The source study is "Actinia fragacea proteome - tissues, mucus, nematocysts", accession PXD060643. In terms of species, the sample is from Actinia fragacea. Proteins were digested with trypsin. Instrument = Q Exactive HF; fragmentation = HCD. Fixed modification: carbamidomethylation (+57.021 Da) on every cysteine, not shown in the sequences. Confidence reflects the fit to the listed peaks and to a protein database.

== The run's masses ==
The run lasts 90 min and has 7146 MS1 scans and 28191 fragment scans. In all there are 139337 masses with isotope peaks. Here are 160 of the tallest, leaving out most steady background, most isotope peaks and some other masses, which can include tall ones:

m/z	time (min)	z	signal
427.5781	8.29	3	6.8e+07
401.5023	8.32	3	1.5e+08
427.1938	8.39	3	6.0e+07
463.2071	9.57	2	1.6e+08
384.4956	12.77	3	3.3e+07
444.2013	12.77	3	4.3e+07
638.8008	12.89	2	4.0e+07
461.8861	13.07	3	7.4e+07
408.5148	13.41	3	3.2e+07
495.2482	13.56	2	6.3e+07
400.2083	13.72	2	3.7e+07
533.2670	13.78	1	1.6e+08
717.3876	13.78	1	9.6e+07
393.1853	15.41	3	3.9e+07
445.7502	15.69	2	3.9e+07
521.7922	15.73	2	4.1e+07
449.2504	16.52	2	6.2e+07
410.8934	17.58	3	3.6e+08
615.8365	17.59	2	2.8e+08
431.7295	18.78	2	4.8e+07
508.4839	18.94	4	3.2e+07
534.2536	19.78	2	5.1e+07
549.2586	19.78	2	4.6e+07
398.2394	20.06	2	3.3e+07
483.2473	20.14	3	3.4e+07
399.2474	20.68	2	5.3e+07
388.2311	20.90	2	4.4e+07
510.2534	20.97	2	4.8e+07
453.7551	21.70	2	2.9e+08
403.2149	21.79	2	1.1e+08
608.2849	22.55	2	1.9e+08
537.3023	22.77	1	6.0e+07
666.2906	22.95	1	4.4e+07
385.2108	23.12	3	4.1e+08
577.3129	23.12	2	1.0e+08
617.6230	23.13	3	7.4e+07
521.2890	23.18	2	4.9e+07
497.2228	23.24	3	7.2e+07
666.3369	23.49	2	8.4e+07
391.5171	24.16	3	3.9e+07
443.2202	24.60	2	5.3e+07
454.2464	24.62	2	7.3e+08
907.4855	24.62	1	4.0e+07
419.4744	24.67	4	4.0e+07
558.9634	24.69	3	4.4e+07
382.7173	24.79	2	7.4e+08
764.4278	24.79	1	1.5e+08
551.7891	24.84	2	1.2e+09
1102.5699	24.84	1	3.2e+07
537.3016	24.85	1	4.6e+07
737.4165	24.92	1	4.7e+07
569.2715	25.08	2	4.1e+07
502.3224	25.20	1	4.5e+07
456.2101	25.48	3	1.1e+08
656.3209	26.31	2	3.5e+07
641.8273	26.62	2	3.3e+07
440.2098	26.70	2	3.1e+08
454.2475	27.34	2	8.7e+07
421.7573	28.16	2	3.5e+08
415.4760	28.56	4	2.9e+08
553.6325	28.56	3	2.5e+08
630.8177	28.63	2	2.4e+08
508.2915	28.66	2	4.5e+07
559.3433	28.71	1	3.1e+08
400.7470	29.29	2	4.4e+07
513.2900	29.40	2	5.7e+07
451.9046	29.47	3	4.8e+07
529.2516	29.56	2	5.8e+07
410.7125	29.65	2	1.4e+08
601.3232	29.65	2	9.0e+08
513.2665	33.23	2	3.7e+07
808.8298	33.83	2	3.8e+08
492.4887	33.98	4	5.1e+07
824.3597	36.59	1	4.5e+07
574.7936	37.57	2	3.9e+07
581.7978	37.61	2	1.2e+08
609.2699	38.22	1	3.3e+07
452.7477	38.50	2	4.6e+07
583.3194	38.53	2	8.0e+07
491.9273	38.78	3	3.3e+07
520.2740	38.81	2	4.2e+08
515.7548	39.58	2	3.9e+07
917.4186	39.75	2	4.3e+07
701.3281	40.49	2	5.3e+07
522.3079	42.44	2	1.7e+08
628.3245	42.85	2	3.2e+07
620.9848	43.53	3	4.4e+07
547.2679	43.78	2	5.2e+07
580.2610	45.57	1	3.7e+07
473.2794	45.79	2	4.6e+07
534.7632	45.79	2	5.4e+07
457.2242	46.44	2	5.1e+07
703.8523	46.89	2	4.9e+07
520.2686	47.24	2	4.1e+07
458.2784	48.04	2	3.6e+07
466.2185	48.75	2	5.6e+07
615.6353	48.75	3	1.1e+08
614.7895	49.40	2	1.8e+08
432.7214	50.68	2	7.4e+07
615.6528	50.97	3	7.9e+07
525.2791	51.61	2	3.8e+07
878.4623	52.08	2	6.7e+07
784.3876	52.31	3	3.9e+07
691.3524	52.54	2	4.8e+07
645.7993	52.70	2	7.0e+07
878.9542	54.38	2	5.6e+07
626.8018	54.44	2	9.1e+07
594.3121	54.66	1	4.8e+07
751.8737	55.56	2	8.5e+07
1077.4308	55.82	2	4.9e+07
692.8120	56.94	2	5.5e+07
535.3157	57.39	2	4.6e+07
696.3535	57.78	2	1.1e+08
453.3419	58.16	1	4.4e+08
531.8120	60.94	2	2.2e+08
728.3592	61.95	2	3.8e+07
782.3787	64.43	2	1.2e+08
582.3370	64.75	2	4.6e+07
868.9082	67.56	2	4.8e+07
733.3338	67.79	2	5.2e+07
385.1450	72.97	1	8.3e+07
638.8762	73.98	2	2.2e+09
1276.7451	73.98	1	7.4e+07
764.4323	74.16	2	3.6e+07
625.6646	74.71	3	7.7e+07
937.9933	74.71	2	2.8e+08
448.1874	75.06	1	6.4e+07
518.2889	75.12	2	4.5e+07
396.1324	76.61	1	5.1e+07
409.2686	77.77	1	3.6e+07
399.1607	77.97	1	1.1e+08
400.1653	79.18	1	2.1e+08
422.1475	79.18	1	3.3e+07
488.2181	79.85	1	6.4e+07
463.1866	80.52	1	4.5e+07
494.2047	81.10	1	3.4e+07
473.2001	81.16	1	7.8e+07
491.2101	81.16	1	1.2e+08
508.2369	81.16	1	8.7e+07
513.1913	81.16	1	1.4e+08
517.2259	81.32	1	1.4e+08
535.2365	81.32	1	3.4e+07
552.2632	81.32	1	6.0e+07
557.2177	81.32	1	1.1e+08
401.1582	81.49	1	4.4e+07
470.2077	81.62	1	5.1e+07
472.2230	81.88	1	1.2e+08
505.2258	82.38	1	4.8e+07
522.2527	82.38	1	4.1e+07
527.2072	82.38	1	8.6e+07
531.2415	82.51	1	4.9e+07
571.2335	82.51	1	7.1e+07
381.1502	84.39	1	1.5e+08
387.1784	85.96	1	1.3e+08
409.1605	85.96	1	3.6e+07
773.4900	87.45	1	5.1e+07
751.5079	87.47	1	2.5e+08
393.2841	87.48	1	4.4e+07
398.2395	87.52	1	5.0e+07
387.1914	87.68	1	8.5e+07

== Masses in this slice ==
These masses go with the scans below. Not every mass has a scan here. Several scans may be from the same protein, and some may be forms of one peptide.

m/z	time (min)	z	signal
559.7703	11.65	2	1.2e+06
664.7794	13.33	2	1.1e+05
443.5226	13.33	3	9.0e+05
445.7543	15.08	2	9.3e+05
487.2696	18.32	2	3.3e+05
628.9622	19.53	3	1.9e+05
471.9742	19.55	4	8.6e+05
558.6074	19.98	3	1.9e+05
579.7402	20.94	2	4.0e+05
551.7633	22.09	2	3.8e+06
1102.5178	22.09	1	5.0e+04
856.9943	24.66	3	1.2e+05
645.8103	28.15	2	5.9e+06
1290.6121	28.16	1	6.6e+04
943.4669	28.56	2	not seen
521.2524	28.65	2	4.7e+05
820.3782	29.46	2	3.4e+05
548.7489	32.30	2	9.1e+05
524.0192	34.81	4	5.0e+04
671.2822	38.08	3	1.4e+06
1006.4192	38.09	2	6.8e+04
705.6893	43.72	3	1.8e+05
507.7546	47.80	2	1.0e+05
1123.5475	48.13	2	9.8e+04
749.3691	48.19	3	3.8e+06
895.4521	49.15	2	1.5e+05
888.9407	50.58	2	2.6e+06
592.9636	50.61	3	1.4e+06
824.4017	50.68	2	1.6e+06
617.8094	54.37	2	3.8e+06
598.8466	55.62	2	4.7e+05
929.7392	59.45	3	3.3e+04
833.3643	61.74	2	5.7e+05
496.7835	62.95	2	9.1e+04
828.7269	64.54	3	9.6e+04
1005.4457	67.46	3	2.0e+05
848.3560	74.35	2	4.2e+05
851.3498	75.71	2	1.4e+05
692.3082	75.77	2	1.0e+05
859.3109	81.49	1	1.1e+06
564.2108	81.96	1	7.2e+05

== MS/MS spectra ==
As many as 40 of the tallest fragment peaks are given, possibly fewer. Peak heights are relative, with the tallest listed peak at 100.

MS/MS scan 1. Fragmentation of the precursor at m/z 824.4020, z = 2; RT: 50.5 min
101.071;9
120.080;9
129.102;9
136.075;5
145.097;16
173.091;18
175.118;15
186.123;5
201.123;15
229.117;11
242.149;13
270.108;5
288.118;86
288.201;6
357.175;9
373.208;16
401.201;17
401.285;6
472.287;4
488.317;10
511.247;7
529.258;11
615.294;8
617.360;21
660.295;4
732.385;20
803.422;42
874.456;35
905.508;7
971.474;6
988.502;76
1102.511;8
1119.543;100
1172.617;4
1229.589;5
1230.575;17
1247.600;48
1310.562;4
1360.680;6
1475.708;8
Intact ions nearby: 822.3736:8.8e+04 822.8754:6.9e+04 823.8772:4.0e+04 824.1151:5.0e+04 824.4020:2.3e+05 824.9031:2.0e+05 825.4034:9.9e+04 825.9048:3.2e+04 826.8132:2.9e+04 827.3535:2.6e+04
Annotated peaks: 101.07 imm. Q, 145.10 a_2, 173.09 b_2, 175.12 y_1, 201.12 int SL, 229.12 int DL, 242.15 int LQ, 270.11 b_3-H2O, 288.12 b_3, 288.20 y_2, 357.18 int DLQ, 373.21 a_4, 401.20 b_4, 401.29 y_3, 488.32 y_4, 511.25 b_5-H2O, 529.26 b_5, 615.29 y_11-H2O^2+, 617.36 y_5, 660.30 b_6, 732.39 y_6, 803.42 y_7, 874.46 y_8, 971.47 y_9-NH3, 988.50 y_9, 1102.51 y_10-NH3, 1119.54 y_10, 1229.59 y_11-H2O, 1230.58 y_11-NH3, 1247.60 y_11, 1360.68 y_12, 1475.71 y_13
Sequences that fit: {"TADLQMNAADESLLR": "confident"}

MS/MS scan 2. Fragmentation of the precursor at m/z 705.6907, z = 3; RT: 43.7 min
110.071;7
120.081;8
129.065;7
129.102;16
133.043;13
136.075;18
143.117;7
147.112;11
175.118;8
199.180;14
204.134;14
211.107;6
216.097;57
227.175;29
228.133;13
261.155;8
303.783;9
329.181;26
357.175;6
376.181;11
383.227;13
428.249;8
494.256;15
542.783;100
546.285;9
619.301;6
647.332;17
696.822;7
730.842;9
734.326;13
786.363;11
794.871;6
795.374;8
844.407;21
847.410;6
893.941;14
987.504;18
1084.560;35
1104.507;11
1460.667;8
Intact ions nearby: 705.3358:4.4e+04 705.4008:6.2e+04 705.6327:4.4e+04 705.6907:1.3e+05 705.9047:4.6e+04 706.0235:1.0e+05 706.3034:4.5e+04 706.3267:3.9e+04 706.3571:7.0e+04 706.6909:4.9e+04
Annotated peaks: 129.10 y_1-H2O, 147.11 y_1, 204.13 y_2, 216.10 b_2, 329.18 b_3, 357.18 int VQE, 376.18 y_4, 428.25 b_4, 619.30 y_6, 730.84 y_13^2+, 734.33 y_7, 786.36 y_14-NH3^2+, 794.87 y_14^2+, 795.37 y_14^2+ 13C, 844.41 y_15^2+, 847.41 y_8, 893.94 y_16^2+, 1104.51 y_10, 1460.67 y_13
Sequences that fit: {"TNLVVQENIEQLDKDGDGK": "confident"}

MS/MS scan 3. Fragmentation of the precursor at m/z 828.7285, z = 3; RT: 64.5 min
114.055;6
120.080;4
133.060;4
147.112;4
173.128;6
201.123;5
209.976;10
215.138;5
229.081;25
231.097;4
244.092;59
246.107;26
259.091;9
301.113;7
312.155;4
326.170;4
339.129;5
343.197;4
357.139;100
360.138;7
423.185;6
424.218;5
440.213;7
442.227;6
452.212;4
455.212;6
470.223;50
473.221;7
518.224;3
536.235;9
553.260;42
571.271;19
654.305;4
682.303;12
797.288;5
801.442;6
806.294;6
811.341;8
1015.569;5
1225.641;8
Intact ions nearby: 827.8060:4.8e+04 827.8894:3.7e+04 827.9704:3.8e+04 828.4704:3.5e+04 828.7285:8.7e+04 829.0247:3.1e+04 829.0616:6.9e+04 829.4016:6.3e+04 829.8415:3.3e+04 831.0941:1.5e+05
Annotated peaks: no assignments
Sequences that fit: unassigned

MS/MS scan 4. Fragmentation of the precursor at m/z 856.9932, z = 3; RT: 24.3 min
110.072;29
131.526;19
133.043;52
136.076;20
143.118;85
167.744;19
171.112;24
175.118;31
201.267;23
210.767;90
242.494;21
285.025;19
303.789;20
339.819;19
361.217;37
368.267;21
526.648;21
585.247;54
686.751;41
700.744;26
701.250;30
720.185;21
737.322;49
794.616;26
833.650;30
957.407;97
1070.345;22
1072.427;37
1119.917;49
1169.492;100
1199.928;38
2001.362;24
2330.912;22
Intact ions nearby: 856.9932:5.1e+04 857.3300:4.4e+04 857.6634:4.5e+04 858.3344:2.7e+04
Annotated peaks: no assignments
Sequences that fit: not identified

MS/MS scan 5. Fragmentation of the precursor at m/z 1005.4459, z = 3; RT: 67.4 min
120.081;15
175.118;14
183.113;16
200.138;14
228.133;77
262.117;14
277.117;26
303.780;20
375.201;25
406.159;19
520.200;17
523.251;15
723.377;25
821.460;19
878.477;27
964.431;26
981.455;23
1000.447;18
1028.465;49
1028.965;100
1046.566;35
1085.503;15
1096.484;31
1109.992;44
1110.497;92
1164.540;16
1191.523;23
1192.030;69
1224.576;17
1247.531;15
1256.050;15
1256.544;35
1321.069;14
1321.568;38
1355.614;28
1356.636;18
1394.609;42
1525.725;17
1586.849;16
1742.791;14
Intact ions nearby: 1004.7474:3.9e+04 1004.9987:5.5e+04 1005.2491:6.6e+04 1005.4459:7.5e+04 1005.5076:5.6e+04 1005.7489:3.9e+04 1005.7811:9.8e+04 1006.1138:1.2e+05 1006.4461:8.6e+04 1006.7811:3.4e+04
Annotated peaks: 120.08 imm. F, 175.12 y_1, 200.14 a_2, 228.13 b_2, 375.20 b_3, 406.16 int FEE, 520.20 int NFEE, 723.38 y_6, 964.43 y_17^2+, 981.46 y_8, 1028.47 y_19^2+, 1028.97 y_19^2+ 13C, 1096.48 y_9, 1109.99 y_20^2+, 1110.50 y_20^2+ 13C, 1191.52 y_21^2+, 1224.58 y_10, 1247.53 y_22-NH3^2+, 1256.05 y_22^2+, 1256.54 y_22^2+ 13C, 1355.61 y_11, 1525.73 y_13
Sequences that fit: {"INFEEYYGAGESEGIMKDEESLNSFR": "confident"}

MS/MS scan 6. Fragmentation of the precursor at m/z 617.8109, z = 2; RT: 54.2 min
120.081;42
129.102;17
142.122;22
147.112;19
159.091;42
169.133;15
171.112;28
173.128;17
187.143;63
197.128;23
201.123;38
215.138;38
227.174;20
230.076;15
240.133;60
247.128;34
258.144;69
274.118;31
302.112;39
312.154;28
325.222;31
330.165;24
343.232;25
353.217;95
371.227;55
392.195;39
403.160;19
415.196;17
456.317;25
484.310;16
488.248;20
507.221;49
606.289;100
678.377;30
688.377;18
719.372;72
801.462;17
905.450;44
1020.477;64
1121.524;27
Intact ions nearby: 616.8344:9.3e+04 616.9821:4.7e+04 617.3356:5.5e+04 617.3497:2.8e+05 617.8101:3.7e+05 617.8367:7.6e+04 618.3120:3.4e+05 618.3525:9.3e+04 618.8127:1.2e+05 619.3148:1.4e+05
Annotated peaks: 129.10 y_1-H2O, 147.11 y_1, 159.09 imm. W, 187.14 a_2, 197.13 b_2-H2O, 215.14 b_2, 230.08 int DN, 274.12 int DW-CO, 302.11 int DW, 312.15 b_3-H2O, 330.17 b_3, 392.20 y_3, 403.16 int TDW, 415.20 int DWI, 507.22 y_4, 606.29 y_5, 719.37 y_6, 905.45 y_7, 1020.48 y_8, 1121.52 y_9
Sequences that fit: {"LTDWIVDNMK": "confident"}

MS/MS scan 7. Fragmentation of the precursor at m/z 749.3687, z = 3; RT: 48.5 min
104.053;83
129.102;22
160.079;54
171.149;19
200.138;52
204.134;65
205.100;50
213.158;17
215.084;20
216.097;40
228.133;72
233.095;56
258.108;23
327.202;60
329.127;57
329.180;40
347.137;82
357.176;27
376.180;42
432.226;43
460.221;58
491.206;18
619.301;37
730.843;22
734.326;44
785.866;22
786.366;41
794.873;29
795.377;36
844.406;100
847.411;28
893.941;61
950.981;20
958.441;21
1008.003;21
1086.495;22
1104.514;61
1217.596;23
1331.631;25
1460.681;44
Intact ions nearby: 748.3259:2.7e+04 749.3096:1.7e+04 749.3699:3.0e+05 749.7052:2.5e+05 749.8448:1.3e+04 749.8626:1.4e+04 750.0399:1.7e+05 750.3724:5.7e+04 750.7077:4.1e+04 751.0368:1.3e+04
Compared with scan 2, this peptide measures about 131.03 Da heavier. The peaks in common include scan 2's y_7, y_8, y_10, y_13, y_13^2+, y_14^2+, y_15^2+ and y_16^2+. Moved by the same mass: scan 2's b_2 to 347.14 (b_3 here), b_3 to 460.22 (b_4 here).
Annotated peaks: 104.05 imm. M, 129.10 y_1-H2O, 200.14 int NL-CO, 204.13 y_2, 205.10 a_2, 213.16 int LV, 215.08 b_2-H2O, 216.10 int TN, 228.13 int NL, 233.10 b_2, 258.11 int QE, 327.20 int NLV, 329.13 b_3-H2O, 329.18 int TNL, 347.14 b_3, 357.18 int VQE, 376.18 y_4, 432.23 a_4, 460.22 b_4, 491.21 y_5, 619.30 y_6, 730.84 y_13^2+, 734.33 y_7, 785.87 y_14-H2O^2+, 786.37 y_14-NH3^2+, 794.87 y_14^2+, 795.38 y_14^2+ 13C, 844.41 y_15^2+, 847.41 y_8, 893.94 y_16^2+, 958.44 y_9-NH3, 1086.50 y_10-H2O, 1104.51 y_10, 1217.60 y_11, 1331.63 y_12, 1460.68 y_13
Sequences that fit: {"MTNLVVQENIEQLDKDGDGK": "confident"}

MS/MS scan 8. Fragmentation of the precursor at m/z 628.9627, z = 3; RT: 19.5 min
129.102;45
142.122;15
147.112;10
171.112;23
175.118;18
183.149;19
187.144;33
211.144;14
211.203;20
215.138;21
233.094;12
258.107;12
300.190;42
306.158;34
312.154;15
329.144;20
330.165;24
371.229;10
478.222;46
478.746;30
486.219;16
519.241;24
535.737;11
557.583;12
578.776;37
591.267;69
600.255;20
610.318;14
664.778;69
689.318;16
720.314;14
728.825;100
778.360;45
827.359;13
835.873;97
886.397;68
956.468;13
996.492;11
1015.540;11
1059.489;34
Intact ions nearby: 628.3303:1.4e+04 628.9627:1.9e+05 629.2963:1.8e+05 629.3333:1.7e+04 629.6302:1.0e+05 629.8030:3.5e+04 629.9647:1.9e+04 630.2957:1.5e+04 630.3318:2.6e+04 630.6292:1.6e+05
Annotated peaks: 175.12 y_1, 187.14 a_2, 215.14 b_2, 306.16 y_2, 312.15 b_3-H2O, 330.17 b_3, 478.22 y_7^2+, 519.24 y_12^3+, 535.74 y_8^2+, 557.58 y_13^3+, 591.27 y_14^3+, 600.26 y_9^2+, 664.78 y_10^2+, 720.31 y_11-NH3^2+, 728.83 y_11^2+, 778.36 y_12^2+, 827.36 y_13-NH3^2+, 835.87 y_13^2+, 886.40 y_14^2+
Sequences that fit: {"ITDVKEEDSNRYEMR": "confident"}

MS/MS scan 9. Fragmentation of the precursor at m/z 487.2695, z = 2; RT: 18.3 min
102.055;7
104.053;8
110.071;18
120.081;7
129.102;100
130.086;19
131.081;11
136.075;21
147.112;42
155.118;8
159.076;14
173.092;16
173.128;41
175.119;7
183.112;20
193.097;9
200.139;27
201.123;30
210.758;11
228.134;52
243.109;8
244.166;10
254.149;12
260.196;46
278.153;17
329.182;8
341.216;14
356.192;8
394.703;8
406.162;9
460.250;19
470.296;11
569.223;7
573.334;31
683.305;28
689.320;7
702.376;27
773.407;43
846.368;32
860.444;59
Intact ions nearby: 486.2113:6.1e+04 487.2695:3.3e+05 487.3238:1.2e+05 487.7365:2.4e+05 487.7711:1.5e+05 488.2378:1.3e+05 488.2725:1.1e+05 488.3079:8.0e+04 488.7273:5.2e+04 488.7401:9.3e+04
Annotated peaks: 102.06 imm. E, 129.10 y_1-H2O, 130.09 y_1-NH3, 131.08 int SA-CO, 147.11 y_1, 159.08 int SA, 173.13 a_2, 183.11 b_2-H2O, 200.14 y_2-H2O, 201.12 b_2, 228.13 int LN, 243.11 int NQ, 244.17 a_3, 254.15 b_3-H2O, 329.18 y_3-NH3, 356.19 int LNQ, 460.25 y_4, 573.33 y_5, 702.38 y_6, 773.41 y_7, 860.44 y_8
Sequences that fit: {"LSAELNQAK": "confident"}

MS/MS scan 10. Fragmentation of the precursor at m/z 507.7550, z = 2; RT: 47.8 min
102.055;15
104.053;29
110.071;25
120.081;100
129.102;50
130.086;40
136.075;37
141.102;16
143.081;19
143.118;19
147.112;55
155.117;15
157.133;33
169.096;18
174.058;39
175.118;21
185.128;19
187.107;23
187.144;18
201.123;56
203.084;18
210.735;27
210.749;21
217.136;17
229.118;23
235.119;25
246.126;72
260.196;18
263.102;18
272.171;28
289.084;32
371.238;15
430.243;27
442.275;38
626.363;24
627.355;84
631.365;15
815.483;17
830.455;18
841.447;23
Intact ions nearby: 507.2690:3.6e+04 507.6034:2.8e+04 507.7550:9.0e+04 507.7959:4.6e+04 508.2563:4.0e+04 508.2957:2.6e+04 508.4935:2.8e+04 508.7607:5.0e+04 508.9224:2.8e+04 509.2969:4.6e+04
Annotated peaks: 104.05 imm. M, 174.06 b_1, 175.12 y_1, 272.17 y_2, 289.08 b_2, 371.24 y_3, 442.28 y_4, 627.36 y_6, 841.45 y_8
Sequences that fit: {"[+42.0106]-MDVNAAVPR": "confident"}

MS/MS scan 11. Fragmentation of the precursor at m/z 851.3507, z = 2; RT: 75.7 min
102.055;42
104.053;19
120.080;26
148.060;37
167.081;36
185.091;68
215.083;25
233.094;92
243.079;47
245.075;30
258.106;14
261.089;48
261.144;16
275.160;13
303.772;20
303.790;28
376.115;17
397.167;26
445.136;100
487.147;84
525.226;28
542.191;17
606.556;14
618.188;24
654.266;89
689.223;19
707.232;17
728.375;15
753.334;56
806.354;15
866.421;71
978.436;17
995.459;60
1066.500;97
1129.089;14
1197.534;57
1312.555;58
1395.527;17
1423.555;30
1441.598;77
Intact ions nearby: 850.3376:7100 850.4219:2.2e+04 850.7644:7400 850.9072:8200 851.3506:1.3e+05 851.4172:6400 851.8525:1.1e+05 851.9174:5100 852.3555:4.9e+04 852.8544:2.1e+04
Annotated peaks: no assignments
Sequences that fit: no reliable match

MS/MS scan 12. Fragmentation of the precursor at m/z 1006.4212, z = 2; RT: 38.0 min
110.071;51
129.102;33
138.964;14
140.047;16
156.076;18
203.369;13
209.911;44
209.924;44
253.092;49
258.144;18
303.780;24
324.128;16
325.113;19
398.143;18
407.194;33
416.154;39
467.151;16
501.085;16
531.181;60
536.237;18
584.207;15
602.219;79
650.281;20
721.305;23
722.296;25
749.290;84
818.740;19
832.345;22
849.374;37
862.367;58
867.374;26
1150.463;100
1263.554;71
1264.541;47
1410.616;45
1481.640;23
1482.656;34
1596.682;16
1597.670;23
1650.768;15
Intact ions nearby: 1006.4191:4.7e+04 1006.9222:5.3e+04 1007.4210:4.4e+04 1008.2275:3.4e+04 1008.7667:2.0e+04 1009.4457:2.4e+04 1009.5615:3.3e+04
Annotated peaks: 110.07 imm. H, 129.10 y_1-H2O, 253.09 int DH, 258.14 y_2-H2O, 324.13 int HDA, 398.14 b_3-H2O, 407.19 y_3, 416.15 b_3, 531.18 b_4, 536.24 y_4, 584.21 b_5-H2O, 602.22 b_5, 650.28 y_5, 749.29 b_6, 832.35 y_7-NH3, 849.37 y_7, 862.37 b_7, 867.37 y_15^2+, 1150.46 y_10, 1263.55 y_11, 1410.62 y_12, 1481.64 y_13, 1596.68 y_14
Sequences that fit: {"YDHDAFLGEDQANEMEK": "confident"}

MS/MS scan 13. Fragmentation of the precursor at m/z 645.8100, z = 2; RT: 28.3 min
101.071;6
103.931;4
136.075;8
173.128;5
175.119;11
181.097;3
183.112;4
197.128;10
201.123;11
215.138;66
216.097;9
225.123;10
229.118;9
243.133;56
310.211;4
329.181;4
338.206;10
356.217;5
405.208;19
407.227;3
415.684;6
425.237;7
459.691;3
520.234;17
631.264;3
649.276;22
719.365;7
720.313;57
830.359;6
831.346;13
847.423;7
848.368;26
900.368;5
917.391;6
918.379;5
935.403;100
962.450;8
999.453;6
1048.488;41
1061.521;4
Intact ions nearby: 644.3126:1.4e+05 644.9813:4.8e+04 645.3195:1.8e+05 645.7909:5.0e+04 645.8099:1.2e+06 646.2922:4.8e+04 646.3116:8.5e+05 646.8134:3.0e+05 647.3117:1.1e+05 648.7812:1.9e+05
Annotated peaks: 101.07 imm. Q, 173.13 int LS-CO, 175.12 y_1, 183.11 int LS-H2O, 201.12 int LS, 215.14 a_2, 216.10 int SQ, 225.12 b_2-H2O, 243.13 b_2, 329.18 int LSQ, 338.21 b_3-H2O, 356.22 b_3, 405.21 y_3, 415.68 y_7-H2O^2+, 425.24 b_4-H2O, 459.69 y_8-NH3^2+, 520.23 y_4, 631.26 y_5-H2O, 649.28 y_5, 720.31 y_6, 830.36 y_7-H2O, 831.35 y_7-NH3, 848.37 y_7, 917.39 y_8-H2O, 918.38 y_8-NH3, 935.40 y_8, 1048.49 y_9
Sequences that fit: {"ELLSQAEDTER": "confident"}

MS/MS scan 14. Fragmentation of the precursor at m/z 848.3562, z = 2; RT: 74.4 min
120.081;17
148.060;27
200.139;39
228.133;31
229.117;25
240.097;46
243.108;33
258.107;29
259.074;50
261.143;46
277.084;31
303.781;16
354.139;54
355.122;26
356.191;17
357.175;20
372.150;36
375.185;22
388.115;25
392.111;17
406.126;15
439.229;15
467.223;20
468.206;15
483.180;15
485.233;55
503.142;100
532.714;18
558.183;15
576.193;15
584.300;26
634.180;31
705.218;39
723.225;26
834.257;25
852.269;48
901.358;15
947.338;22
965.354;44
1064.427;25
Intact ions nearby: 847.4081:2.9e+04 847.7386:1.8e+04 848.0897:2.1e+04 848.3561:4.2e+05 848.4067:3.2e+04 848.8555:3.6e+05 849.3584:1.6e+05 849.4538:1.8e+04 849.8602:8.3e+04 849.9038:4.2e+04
Annotated peaks: 148.06 y_1, 200.14 int NL-CO, 228.13 int NL, 229.12 int VE, 240.10 int EQ-H2O, 243.11 int QN, 258.11 int EQ, 259.07 b_2-H2O, 261.14 y_2, 277.08 b_2, 354.14 int EQN-H2O, 356.19 int QNL, 357.18 y_3-H2O, 372.15 int EQN, 375.19 y_3, 388.12 b_3-H2O, 392.11 int M[+15.9949]ED, 406.13 b_3, 485.23 y_4-H2O, 503.14 b_4-H2O, 634.18 b_5-H2O, 705.22 b_6-H2O, 723.23 b_6, 834.26 b_7-H2O, 852.27 b_7, 901.36 b_8-CH4SO, 947.34 b_8-H2O, 965.35 b_8, 1064.43 b_9
Sequences that fit: {"EM[+15.9949]EDMAELVEQNLE": "confident"}

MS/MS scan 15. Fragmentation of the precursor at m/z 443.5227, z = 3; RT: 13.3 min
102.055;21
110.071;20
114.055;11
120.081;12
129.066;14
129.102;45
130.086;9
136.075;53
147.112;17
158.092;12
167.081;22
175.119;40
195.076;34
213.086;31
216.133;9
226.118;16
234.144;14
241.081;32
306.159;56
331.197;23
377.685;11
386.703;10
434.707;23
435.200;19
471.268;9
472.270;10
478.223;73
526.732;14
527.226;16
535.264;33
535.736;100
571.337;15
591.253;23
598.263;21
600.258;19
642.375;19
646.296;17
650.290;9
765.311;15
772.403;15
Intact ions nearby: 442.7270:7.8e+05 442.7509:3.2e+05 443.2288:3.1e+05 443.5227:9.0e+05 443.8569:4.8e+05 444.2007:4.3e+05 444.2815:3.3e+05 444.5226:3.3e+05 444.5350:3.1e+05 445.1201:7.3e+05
Compared with scan 8, this peptide measures about 556.32 Da lighter. Recurring here: scan 8's y_1, y_2, y_7^2+, y_8^2+ and y_9^2+.
Annotated peaks: 102.06 a_1, 136.08 imm. Y, 158.09 y_1-NH3, 175.12 y_1, 241.08 b_2-H2O, 306.16 y_2, 377.69 y_5^2+, 434.71 y_6^2+, 435.20 y_3, 478.22 y_7^2+, 526.73 y_8-H2O^2+, 527.23 y_8-NH3^2+, 535.74 y_8^2+, 591.25 y_9-H2O^2+, 598.26 y_4, 600.26 y_9^2+
Sequences that fit: {"EEDSNRYEMR": "confident"}

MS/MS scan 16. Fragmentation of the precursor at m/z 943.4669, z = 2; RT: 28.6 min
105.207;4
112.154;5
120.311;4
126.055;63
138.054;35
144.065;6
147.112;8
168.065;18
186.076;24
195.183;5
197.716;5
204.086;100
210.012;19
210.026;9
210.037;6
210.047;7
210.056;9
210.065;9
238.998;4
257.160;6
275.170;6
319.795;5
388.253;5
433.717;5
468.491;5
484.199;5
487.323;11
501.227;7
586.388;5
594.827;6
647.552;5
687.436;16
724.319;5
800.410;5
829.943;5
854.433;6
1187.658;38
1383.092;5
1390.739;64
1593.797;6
Annotated peaks: no assignments
Sequences that fit: unknown

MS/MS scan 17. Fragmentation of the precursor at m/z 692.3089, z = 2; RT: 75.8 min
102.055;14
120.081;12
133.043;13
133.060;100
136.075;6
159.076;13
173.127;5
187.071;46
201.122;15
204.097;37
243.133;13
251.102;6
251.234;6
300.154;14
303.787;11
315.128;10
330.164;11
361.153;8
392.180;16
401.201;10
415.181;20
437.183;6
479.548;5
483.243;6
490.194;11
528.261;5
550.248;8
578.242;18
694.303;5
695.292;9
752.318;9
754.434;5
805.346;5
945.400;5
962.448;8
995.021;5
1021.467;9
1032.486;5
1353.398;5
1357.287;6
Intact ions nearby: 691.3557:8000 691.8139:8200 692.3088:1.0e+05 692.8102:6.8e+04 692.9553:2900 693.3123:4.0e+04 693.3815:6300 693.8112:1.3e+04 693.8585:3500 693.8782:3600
Annotated peaks: no assignments
Sequences that fit: no peptide assigned

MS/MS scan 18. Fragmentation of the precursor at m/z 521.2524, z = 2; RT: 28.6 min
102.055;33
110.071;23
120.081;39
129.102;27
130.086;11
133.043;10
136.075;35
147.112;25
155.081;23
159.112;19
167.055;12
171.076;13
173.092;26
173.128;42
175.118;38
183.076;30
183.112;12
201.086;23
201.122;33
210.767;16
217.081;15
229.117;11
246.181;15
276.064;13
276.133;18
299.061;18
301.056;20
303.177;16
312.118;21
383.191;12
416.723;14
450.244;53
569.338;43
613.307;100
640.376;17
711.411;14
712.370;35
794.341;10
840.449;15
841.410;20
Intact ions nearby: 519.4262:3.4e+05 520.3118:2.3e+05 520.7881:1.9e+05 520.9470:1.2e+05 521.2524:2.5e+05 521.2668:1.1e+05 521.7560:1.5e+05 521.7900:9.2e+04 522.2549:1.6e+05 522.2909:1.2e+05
Annotated peaks: 102.06 a_1, 120.08 imm. F, 136.08 imm. Y, 173.09 a_2, 175.12 y_1, 183.08 b_2-H2O, 201.09 b_2, 201.12 int EV-CO, 229.12 int EV, 276.13 int FQ, 303.18 y_2, 312.12 b_3-H2O, 450.24 y_3, 613.31 y_4, 712.37 y_5, 841.41 y_6
Sequences that fit: {"EAEVYFQR": "confident"}

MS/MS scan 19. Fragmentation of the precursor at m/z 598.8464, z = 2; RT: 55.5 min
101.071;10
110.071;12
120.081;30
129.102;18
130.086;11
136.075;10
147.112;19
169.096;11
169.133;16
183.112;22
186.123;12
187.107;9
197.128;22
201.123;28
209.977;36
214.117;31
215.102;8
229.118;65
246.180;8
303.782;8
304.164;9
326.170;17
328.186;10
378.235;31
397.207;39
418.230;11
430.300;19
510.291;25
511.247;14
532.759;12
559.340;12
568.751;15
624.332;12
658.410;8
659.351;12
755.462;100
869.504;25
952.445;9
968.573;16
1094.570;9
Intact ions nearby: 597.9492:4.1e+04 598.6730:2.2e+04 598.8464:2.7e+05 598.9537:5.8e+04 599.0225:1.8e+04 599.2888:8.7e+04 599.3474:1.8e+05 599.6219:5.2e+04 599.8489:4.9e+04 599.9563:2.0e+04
Annotated peaks: 129.10 y_1-H2O, 130.09 y_1-NH3, 147.11 y_1, 169.13 int PV-CO, 186.12 int VN-CO, 187.11 int DV-CO, 197.13 int PV, 201.12 a_2, 214.12 int VN, 215.10 int DV, 229.12 b_2, 246.18 y_2, 326.17 int PVE, 328.19 b_3, 378.24 y_7^2+, 397.21 int PVEA, 430.30 y_4, 510.29 int PVEAI, 559.34 y_5, 658.41 y_6, 755.46 y_7, 869.50 y_8, 968.57 y_9
Sequences that fit: {"LDVNPVEAIVK": "confident"}

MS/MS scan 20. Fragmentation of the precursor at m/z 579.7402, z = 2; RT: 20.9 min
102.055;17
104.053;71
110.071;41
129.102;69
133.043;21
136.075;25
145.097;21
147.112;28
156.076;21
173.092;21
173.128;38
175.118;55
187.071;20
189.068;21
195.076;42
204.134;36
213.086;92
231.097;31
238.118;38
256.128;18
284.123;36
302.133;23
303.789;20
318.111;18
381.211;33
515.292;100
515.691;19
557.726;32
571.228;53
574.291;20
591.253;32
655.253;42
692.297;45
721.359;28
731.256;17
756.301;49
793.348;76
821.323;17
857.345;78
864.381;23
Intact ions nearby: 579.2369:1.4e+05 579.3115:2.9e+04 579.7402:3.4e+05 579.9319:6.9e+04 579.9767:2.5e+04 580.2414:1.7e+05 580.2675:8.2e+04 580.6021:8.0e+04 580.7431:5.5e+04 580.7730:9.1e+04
Annotated peaks: 102.06 a_1, 104.05 imm. M, 175.12 y_1, 213.09 b_2-H2O, 231.10 b_2, 284.12 b_3-H2O, 302.13 b_3, 571.23 prec-NH3^2+, 591.25 b_6, 655.25 y_5, 692.30 y_6-CH4SO, 756.30 y_6, 793.35 y_7-CH4SO, 857.35 y_7, 864.38 y_8-CH4SO
Sequences that fit: {"[+42.0106]-STATTSMM[+15.9949]DR": "tentative", "[+42.0106]-STATTSM[+15.9949]MDR": "tentative"}
The fragments leave the site open.

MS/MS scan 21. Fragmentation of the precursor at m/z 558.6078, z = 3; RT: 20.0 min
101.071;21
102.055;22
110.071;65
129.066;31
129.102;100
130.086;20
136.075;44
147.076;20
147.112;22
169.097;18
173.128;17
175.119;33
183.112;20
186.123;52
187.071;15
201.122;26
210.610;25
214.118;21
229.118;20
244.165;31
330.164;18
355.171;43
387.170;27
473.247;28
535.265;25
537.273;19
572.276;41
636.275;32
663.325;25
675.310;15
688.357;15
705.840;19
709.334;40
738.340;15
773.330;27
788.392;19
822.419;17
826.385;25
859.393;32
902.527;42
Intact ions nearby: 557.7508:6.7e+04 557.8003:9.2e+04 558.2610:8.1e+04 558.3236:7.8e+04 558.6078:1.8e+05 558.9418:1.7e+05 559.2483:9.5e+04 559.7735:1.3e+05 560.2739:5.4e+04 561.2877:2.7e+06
Annotated peaks: 101.07 imm. Q, 102.06 imm. E, 110.07 imm. H, 175.12 y_1, 183.11 b_2-NH3, 355.17 y_6-CH4SO^2+, 387.17 y_6^2+, 537.27 prec-CH4SO^3+, 572.28 y_5-CH4SO, 636.28 y_5, 675.31 b_6, 709.33 y_6-CH4SO, 773.33 y_6, 788.39 b_7, 822.42 y_7-CH4SO
Sequences that fit: {"KATQMDIIHAENM[+15.9949]R": "fairly confident"}

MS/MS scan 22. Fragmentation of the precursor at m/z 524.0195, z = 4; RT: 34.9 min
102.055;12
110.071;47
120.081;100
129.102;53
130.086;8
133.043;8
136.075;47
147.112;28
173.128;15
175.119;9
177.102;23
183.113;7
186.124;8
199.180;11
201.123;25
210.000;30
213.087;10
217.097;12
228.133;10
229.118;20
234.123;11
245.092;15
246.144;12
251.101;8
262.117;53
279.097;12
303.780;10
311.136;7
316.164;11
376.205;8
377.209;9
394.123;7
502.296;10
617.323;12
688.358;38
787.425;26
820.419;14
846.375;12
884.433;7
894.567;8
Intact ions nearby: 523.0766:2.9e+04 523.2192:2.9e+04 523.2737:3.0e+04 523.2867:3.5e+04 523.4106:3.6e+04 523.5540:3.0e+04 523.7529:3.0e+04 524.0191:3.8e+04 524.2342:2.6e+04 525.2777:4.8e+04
Annotated peaks: no assignments
Sequences that fit: no reliable match

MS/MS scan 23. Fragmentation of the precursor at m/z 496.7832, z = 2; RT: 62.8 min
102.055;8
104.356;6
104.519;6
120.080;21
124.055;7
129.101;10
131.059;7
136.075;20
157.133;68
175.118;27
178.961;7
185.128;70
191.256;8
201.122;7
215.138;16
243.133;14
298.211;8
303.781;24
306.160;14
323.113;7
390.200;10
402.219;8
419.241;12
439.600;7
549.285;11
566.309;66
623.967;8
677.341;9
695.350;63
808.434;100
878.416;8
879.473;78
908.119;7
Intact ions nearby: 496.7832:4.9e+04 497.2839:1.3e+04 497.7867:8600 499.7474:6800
Annotated peaks: 102.06 imm. E, 120.08 imm. F, 157.13 a_2, 175.12 y_1, 185.13 b_2, 215.14 int LE-CO, 243.13 int LE, 298.21 b_3, 306.16 y_2, 390.20 int LEF, 402.22 y_3-NH3, 419.24 y_3, 549.29 y_4-NH3, 566.31 y_4, 677.34 y_5-H2O, 695.35 y_5, 808.43 y_6, 879.47 y_7
Sequences that fit: {"IALEFLMR": "confident"}

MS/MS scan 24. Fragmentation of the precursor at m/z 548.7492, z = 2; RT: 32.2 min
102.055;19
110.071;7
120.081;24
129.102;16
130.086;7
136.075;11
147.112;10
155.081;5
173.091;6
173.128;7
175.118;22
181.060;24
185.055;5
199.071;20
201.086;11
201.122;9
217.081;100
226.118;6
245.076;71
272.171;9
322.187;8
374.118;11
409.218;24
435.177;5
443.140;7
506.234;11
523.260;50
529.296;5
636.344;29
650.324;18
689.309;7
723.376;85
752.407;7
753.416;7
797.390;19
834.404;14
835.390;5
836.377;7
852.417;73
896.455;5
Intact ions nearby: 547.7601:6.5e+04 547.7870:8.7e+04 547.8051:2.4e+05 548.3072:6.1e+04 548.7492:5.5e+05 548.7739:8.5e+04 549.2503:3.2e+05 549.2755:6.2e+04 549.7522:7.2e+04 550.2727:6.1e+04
Annotated peaks: 102.06 imm. E, 120.08 imm. F, 173.13 int SL-CO, 175.12 y_1, 201.12 int SL, 217.08 a_2, 245.08 b_2, 322.19 y_2, 374.12 b_3, 409.22 y_3, 443.14 b_4-H2O, 506.23 y_4-NH3, 523.26 y_4, 636.34 y_5, 723.38 y_6, 834.40 y_7-H2O, 835.39 y_7-NH3, 852.42 y_7
Sequences that fit: {"DEESLNSFR": "confident"}

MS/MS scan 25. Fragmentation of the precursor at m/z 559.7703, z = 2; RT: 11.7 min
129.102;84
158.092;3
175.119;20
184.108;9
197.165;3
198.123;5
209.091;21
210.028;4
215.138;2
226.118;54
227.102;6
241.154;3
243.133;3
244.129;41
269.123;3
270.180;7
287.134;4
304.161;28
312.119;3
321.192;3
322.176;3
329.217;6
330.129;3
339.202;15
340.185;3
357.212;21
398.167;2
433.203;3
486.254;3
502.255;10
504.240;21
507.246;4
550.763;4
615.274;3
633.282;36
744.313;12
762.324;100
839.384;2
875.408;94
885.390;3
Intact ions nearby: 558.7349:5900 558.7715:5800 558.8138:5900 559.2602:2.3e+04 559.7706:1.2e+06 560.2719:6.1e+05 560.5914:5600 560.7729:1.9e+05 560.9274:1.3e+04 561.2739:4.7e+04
Annotated peaks: 158.09 y_1-NH3, 175.12 y_1, 215.14 int IE-CO, 226.12 b_2-H2O, 227.10 b_2-NH3, 243.13 int IE, 244.13 b_2, 287.13 y_2-NH3, 304.16 y_2, 312.12 int EEA-H2O, 329.22 a_3, 330.13 int EEA, 339.20 b_3-H2O, 340.19 b_3-NH3, 357.21 b_3, 433.20 y_3, 486.25 b_4, 502.26 y_8^2+, 504.24 y_4, 550.76 prec-H2O^2+, 615.27 y_5-H2O, 633.28 y_5, 744.31 y_6-H2O, 762.32 y_6, 875.41 y_7
Sequences that fit: {"DKIEEAEER": "confident"}

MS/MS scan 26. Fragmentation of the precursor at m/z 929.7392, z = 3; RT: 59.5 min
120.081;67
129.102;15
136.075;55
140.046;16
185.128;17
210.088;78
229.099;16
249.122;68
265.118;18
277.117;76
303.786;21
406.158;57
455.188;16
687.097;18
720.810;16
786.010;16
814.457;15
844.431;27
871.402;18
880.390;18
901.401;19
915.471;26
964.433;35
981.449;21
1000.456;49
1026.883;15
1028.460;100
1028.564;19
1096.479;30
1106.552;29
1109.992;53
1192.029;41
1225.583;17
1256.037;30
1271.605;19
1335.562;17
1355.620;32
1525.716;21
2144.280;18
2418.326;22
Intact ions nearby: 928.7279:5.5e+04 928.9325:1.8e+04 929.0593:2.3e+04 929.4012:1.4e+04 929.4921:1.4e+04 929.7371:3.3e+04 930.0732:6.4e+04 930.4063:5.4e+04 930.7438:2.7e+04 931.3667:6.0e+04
Compared with scan 5, this peptide measures about 227.12 Da lighter. Recurring here: that scan's y_8, y_9, y_11, y_13, y_17^2+, y_19^2+, y_20^2+ and y_22^2+.
Annotated peaks: 120.08 imm. F, 136.08 imm. Y, 249.12 a_2, 277.12 b_2, 406.16 b_3, 455.19 int YYGA, 871.40 y_15^2+, 964.43 y_17^2+, 981.45 y_8, 1028.46 y_19^2+, 1096.48 y_9, 1109.99 y_20^2+, 1256.04 y_22^2+, 1355.62 y_11, 1525.72 y_13
Sequences that fit: {"FEEYYGAGESEGIMKDEESLNSFR": "fairly confident"}

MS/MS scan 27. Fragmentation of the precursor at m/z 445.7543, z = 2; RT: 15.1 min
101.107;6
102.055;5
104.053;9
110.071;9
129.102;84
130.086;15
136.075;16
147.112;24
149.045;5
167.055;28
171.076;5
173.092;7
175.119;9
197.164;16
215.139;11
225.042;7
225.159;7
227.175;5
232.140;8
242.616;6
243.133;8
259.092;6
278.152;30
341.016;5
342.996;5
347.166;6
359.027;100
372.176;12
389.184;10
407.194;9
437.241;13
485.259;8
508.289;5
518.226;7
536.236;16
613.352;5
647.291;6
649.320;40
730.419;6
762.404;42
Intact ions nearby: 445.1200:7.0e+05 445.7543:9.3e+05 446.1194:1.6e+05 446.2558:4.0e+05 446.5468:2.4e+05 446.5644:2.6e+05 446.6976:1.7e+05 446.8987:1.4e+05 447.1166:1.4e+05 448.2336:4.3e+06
Annotated peaks: 101.11 a_1, 102.06 imm. E, 104.05 imm. M, 129.10 y_1-H2O, 130.09 y_1-NH3, 147.11 y_1, 225.16 b_2-NH3, 278.15 y_2, 372.18 int IEE, 389.18 y_3-H2O, 407.19 y_3, 437.24 prec-NH3^2+, 485.26 int LIEE, 518.23 y_4-H2O, 536.24 y_4, 613.35 b_5, 649.32 y_5, 762.40 y_6
Sequences that fit: {"KLIEEMK": "confident"}

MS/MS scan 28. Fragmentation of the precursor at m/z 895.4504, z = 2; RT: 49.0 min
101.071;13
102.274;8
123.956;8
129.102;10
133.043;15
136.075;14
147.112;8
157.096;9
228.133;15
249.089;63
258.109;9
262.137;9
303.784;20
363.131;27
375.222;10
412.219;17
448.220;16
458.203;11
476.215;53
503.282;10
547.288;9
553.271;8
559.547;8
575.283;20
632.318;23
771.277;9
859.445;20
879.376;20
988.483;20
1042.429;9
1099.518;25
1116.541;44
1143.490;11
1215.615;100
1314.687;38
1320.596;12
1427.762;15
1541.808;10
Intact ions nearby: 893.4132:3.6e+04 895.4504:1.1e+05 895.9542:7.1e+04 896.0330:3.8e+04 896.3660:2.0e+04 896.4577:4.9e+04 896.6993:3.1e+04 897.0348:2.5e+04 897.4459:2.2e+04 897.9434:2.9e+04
Annotated peaks: 101.07 imm. Q, 129.10 y_1-H2O, 147.11 y_1, 228.13 int NL, 249.09 b_2, 258.11 int QE, 262.14 y_2, 363.13 b_3, 375.22 y_3, 412.22 b_4-CH4SO, 448.22 a_4, 458.20 b_4-H2O, 476.22 b_4, 503.28 y_4, 547.29 a_5, 575.28 b_5, 632.32 y_5, 859.45 y_7, 988.48 y_8, 1099.52 y_9-NH3, 1116.54 y_9, 1215.62 y_10, 1314.69 y_11, 1427.76 y_12, 1541.81 y_13
Sequences that fit: {"M[+15.9949]TNLVVQENIEQLDK": "confident"}

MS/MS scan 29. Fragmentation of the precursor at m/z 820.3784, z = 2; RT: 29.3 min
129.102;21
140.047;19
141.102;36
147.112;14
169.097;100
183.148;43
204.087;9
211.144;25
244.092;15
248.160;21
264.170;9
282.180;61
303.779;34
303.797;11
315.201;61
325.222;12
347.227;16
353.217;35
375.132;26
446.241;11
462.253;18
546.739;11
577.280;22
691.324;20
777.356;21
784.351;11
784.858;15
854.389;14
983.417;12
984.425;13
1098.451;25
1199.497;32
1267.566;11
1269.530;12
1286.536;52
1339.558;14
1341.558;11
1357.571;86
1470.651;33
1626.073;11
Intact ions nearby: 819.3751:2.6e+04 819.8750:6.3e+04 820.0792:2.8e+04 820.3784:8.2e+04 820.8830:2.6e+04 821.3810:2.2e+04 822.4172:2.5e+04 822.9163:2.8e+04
Annotated peaks: no assignments
Sequences that fit: unassigned

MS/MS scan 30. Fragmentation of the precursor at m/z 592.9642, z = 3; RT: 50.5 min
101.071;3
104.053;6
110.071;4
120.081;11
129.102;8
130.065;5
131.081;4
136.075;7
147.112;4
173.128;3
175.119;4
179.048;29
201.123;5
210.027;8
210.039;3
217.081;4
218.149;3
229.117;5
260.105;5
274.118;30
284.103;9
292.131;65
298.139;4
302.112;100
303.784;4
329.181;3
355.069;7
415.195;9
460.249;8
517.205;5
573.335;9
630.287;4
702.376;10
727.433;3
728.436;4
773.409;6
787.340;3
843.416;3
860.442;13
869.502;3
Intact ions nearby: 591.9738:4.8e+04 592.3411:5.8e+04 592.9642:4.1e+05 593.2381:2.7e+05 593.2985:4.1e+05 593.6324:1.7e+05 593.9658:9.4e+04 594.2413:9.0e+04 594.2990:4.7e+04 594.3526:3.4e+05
Relative to scan 9, the neutral mass is about 803.35 Da heavier. The peaks in common include scan 9's y_1, y_4, y_5, y_6, y_7 and y_8.
Annotated peaks: 101.07 imm. Q, 104.05 imm. M, 129.10 y_1-H2O, 147.11 y_1, 201.12 y_2-NH3, 218.15 y_2, 260.11 b_2, 329.18 y_3-NH3, 460.25 y_4, 517.21 b_4, 573.34 y_5, 630.29 b_5, 702.38 y_6, 773.41 y_7, 843.42 y_8-NH3, 860.44 y_8
Sequences that fit: {"MQEQLSSLSAELNQAK": "confident"}

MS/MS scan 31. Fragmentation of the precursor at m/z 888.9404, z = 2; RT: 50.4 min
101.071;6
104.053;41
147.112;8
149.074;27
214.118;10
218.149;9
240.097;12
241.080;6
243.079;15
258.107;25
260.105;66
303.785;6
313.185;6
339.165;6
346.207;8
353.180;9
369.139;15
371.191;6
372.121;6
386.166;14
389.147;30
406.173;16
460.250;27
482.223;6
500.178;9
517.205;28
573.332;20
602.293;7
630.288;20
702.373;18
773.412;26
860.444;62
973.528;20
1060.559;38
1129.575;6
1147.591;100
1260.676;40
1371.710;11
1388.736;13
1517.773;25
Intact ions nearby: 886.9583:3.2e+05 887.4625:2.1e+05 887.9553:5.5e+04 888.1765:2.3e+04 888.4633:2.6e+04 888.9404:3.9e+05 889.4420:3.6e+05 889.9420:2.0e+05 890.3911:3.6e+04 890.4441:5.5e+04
Same neutral mass as scan 30, in a different charge state and at about the same time. Recurring here: that scan's b_5, y_1, y_2, y_4, y_5, y_6, y_7 and y_8.
Annotated peaks: 101.07 imm. Q, 104.05 imm. M, 147.11 y_1, 218.15 y_2, 240.10 int QE-H2O, 243.08 b_2-NH3, 258.11 int QE, 260.11 b_2, 346.21 y_3, 353.18 int EQL-H2O, 371.19 int EQL, 372.12 b_3-NH3, 386.17 int QEQ, 389.15 b_3, 460.25 y_4, 500.18 b_4-NH3, 517.21 b_4, 573.33 y_5, 602.29 a_5, 630.29 b_5, 702.37 y_6, 773.41 y_7, 860.44 y_8, 973.53 y_9, 1060.56 y_10, 1129.58 y_11-H2O, 1147.59 y_11, 1260.68 y_12, 1371.71 y_13-NH3, 1388.74 y_13, 1517.77 y_14
Sequences that fit: {"MQEQLSSLSAELNQAK": "confident"}

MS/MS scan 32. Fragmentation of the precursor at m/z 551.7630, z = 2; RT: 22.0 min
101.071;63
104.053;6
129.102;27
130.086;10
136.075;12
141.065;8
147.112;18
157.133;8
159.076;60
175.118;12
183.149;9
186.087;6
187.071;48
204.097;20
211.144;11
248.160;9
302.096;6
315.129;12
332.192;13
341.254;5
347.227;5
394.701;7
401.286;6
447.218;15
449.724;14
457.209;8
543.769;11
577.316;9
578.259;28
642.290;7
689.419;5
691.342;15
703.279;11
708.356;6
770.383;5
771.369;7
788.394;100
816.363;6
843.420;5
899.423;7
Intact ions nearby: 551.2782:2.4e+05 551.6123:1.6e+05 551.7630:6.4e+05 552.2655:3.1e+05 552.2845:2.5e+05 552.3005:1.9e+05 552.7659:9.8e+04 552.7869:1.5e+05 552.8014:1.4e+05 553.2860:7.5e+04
Annotated peaks: 101.07 imm. Q, 104.05 imm. M, 129.10 y_1-H2O, 130.09 y_1-NH3, 147.11 y_1, 159.08 a_2, 183.15 int PL-CO, 186.09 int NA, 187.07 b_2, 211.14 int PL, 315.13 b_3, 332.19 y_3, 394.70 y_7^2+, 447.22 y_4, 449.72 y_8-H2O^2+, 457.21 int PLMD, 578.26 y_5, 642.29 int PLMDNA, 691.34 y_6, 770.38 y_7-H2O, 771.37 y_7-NH3, 788.39 y_7, 899.42 y_8-NH3
Sequences that fit: {"DAQPLMDNAK": "confident"}

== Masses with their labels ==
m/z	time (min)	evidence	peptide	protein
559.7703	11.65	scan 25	DKIEEAEER	Tropomyosin-2-like (A0A6P8I3W1)
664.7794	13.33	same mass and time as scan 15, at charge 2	EEDSNRYEMR	Uncharacterized protein LOC116286621 (A0A6P8GZW3)
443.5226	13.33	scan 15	EEDSNRYEMR	Uncharacterized protein LOC116286621 (A0A6P8GZW3)
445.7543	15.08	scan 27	KLIEEMK	Reticulocalbin-3 (A0A6P8HTJ0)
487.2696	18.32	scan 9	LSAELNQAK	Radixin-like (A0A6P8IQI0)
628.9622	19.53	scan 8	ITDVKEEDSNRYEMR	Uncharacterized protein LOC116286621 (A0A6P8GZW3)
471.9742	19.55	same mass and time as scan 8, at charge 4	ITDVKEEDSNRYEMR	Uncharacterized protein LOC116286621 (A0A6P8GZW3)
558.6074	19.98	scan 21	KATQMDIIHAENM[+15.9949]R	Radixin-like (A0A6P8IQI0)
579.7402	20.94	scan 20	[+42.0106]-STATTSMM[+15.9949]DR (site uncertain)	Tropomyosin-2-like (A0A6P8I3W1)
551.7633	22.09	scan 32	DAQPLMDNAK	Tubulin polymerization-promoting protein family member 2-like (A0A6P8I5G1)
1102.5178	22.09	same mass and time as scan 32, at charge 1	DAQPLMDNAK	Tubulin polymerization-promoting protein family member 2-like (A0A6P8I5G1)
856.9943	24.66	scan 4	not assigned	-
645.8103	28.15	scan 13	ELLSQAEDTER	Tropomyosin-2-like (A0A6P8I3W1)
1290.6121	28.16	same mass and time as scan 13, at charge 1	ELLSQAEDTER	Tropomyosin-2-like (A0A6P8I3W1)
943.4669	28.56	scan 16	not assigned	-
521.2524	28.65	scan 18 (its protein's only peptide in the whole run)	EAEVYFQR	Prefoldin subunit 5-like isoform X1 (A0A6P8HGW3) (rests on one peptide)
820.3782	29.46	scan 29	not assigned	-
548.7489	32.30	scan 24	DEESLNSFR	Reticulocalbin-3 (A0A6P8HTJ0)
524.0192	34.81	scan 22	not assigned	-
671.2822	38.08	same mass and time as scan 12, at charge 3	YDHDAFLGEDQANEMEK	Reticulocalbin-3 (A0A6P8HTJ0)
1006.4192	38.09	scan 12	YDHDAFLGEDQANEMEK	Reticulocalbin-3 (A0A6P8HTJ0)
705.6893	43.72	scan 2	TNLVVQENIEQLDKDGDGK	Reticulocalbin-3 (A0A6P8HTJ0)
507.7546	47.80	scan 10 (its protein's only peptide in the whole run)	[+42.0106]-MDVNAAVPR	Deformed epidermal autoregulatory factor 1 homolog (A0A6P8IU06) (rests on one peptide)
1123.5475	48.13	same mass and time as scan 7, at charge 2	MTNLVVQENIEQLDKDGDGK	Reticulocalbin-3 (A0A6P8HTJ0)
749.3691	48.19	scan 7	MTNLVVQENIEQLDKDGDGK	Reticulocalbin-3 (A0A6P8HTJ0)
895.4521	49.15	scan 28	M[+15.9949]TNLVVQENIEQLDK	Reticulocalbin-3 (A0A6P8HTJ0)
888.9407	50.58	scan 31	MQEQLSSLSAELNQAK	Radixin-like (A0A6P8IQI0)
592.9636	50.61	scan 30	MQEQLSSLSAELNQAK	Radixin-like (A0A6P8IQI0)
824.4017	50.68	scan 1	TADLQMNAADESLLR	Radixin-like (A0A6P8IQI0)
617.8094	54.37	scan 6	LTDWIVDNMK	Reticulocalbin-3 (A0A6P8HTJ0)
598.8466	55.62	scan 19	LDVNPVEAIVK	Uncharacterized protein LOC116289900 (A0A6P8HAR1)
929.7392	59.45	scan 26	FEEYYGAGESEGIMKDEESLNSFR	Reticulocalbin-3 (A0A6P8HTJ0)
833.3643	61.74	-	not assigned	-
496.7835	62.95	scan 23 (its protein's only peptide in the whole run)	IALEFLMR	Uncharacterized protein LOC116292825 (A0A6P8HTV0) (rests on one peptide)
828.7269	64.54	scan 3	not assigned	-
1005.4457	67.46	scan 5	INFEEYYGAGESEGIMKDEESLNSFR	Reticulocalbin-3 (A0A6P8HTJ0)
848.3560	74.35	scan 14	EM[+15.9949]EDMAELVEQNLE	Tropomyosin-2-like (A0A6P8I3W1)
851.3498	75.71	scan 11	not assigned	-
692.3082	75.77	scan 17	not assigned	-
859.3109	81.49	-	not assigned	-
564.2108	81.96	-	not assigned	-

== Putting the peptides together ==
- Scans 1, 9, 21, 30 and 31: 4 peptides of Radixin-like (LOC116303168, A0A6P8IQI0, Actinia tenebrosa). These scans cover residues 471-485, 500-515 and 519-532 of its 559 residues.
- Scans 2, 5, 6, 7, 12, 24, 26, 27 and 28: 9 peptides of Reticulocalbin-3 (LOC116295890, A0A6P8HTJ0, Actinia tenebrosa). These scans cover residues 51-67, 97-106, 150-156 and 191-236 of its 318 residues.
- Scans 8 and 15: 2 peptides of Uncharacterized protein LOC116286621 (LOC116286621, A0A6P8GZW3, Actinia tenebrosa). These scans cover residues 110-124 of its 279 residues.
- Scans 13, 14, 20 and 25: 4 peptides of Tropomyosin-2-like (LOC116295717, A0A6P8I3W1, Actinia tenebrosa). These scans cover residues 2-11, 21-29, 200-210 and 239-252 of its 252 residues.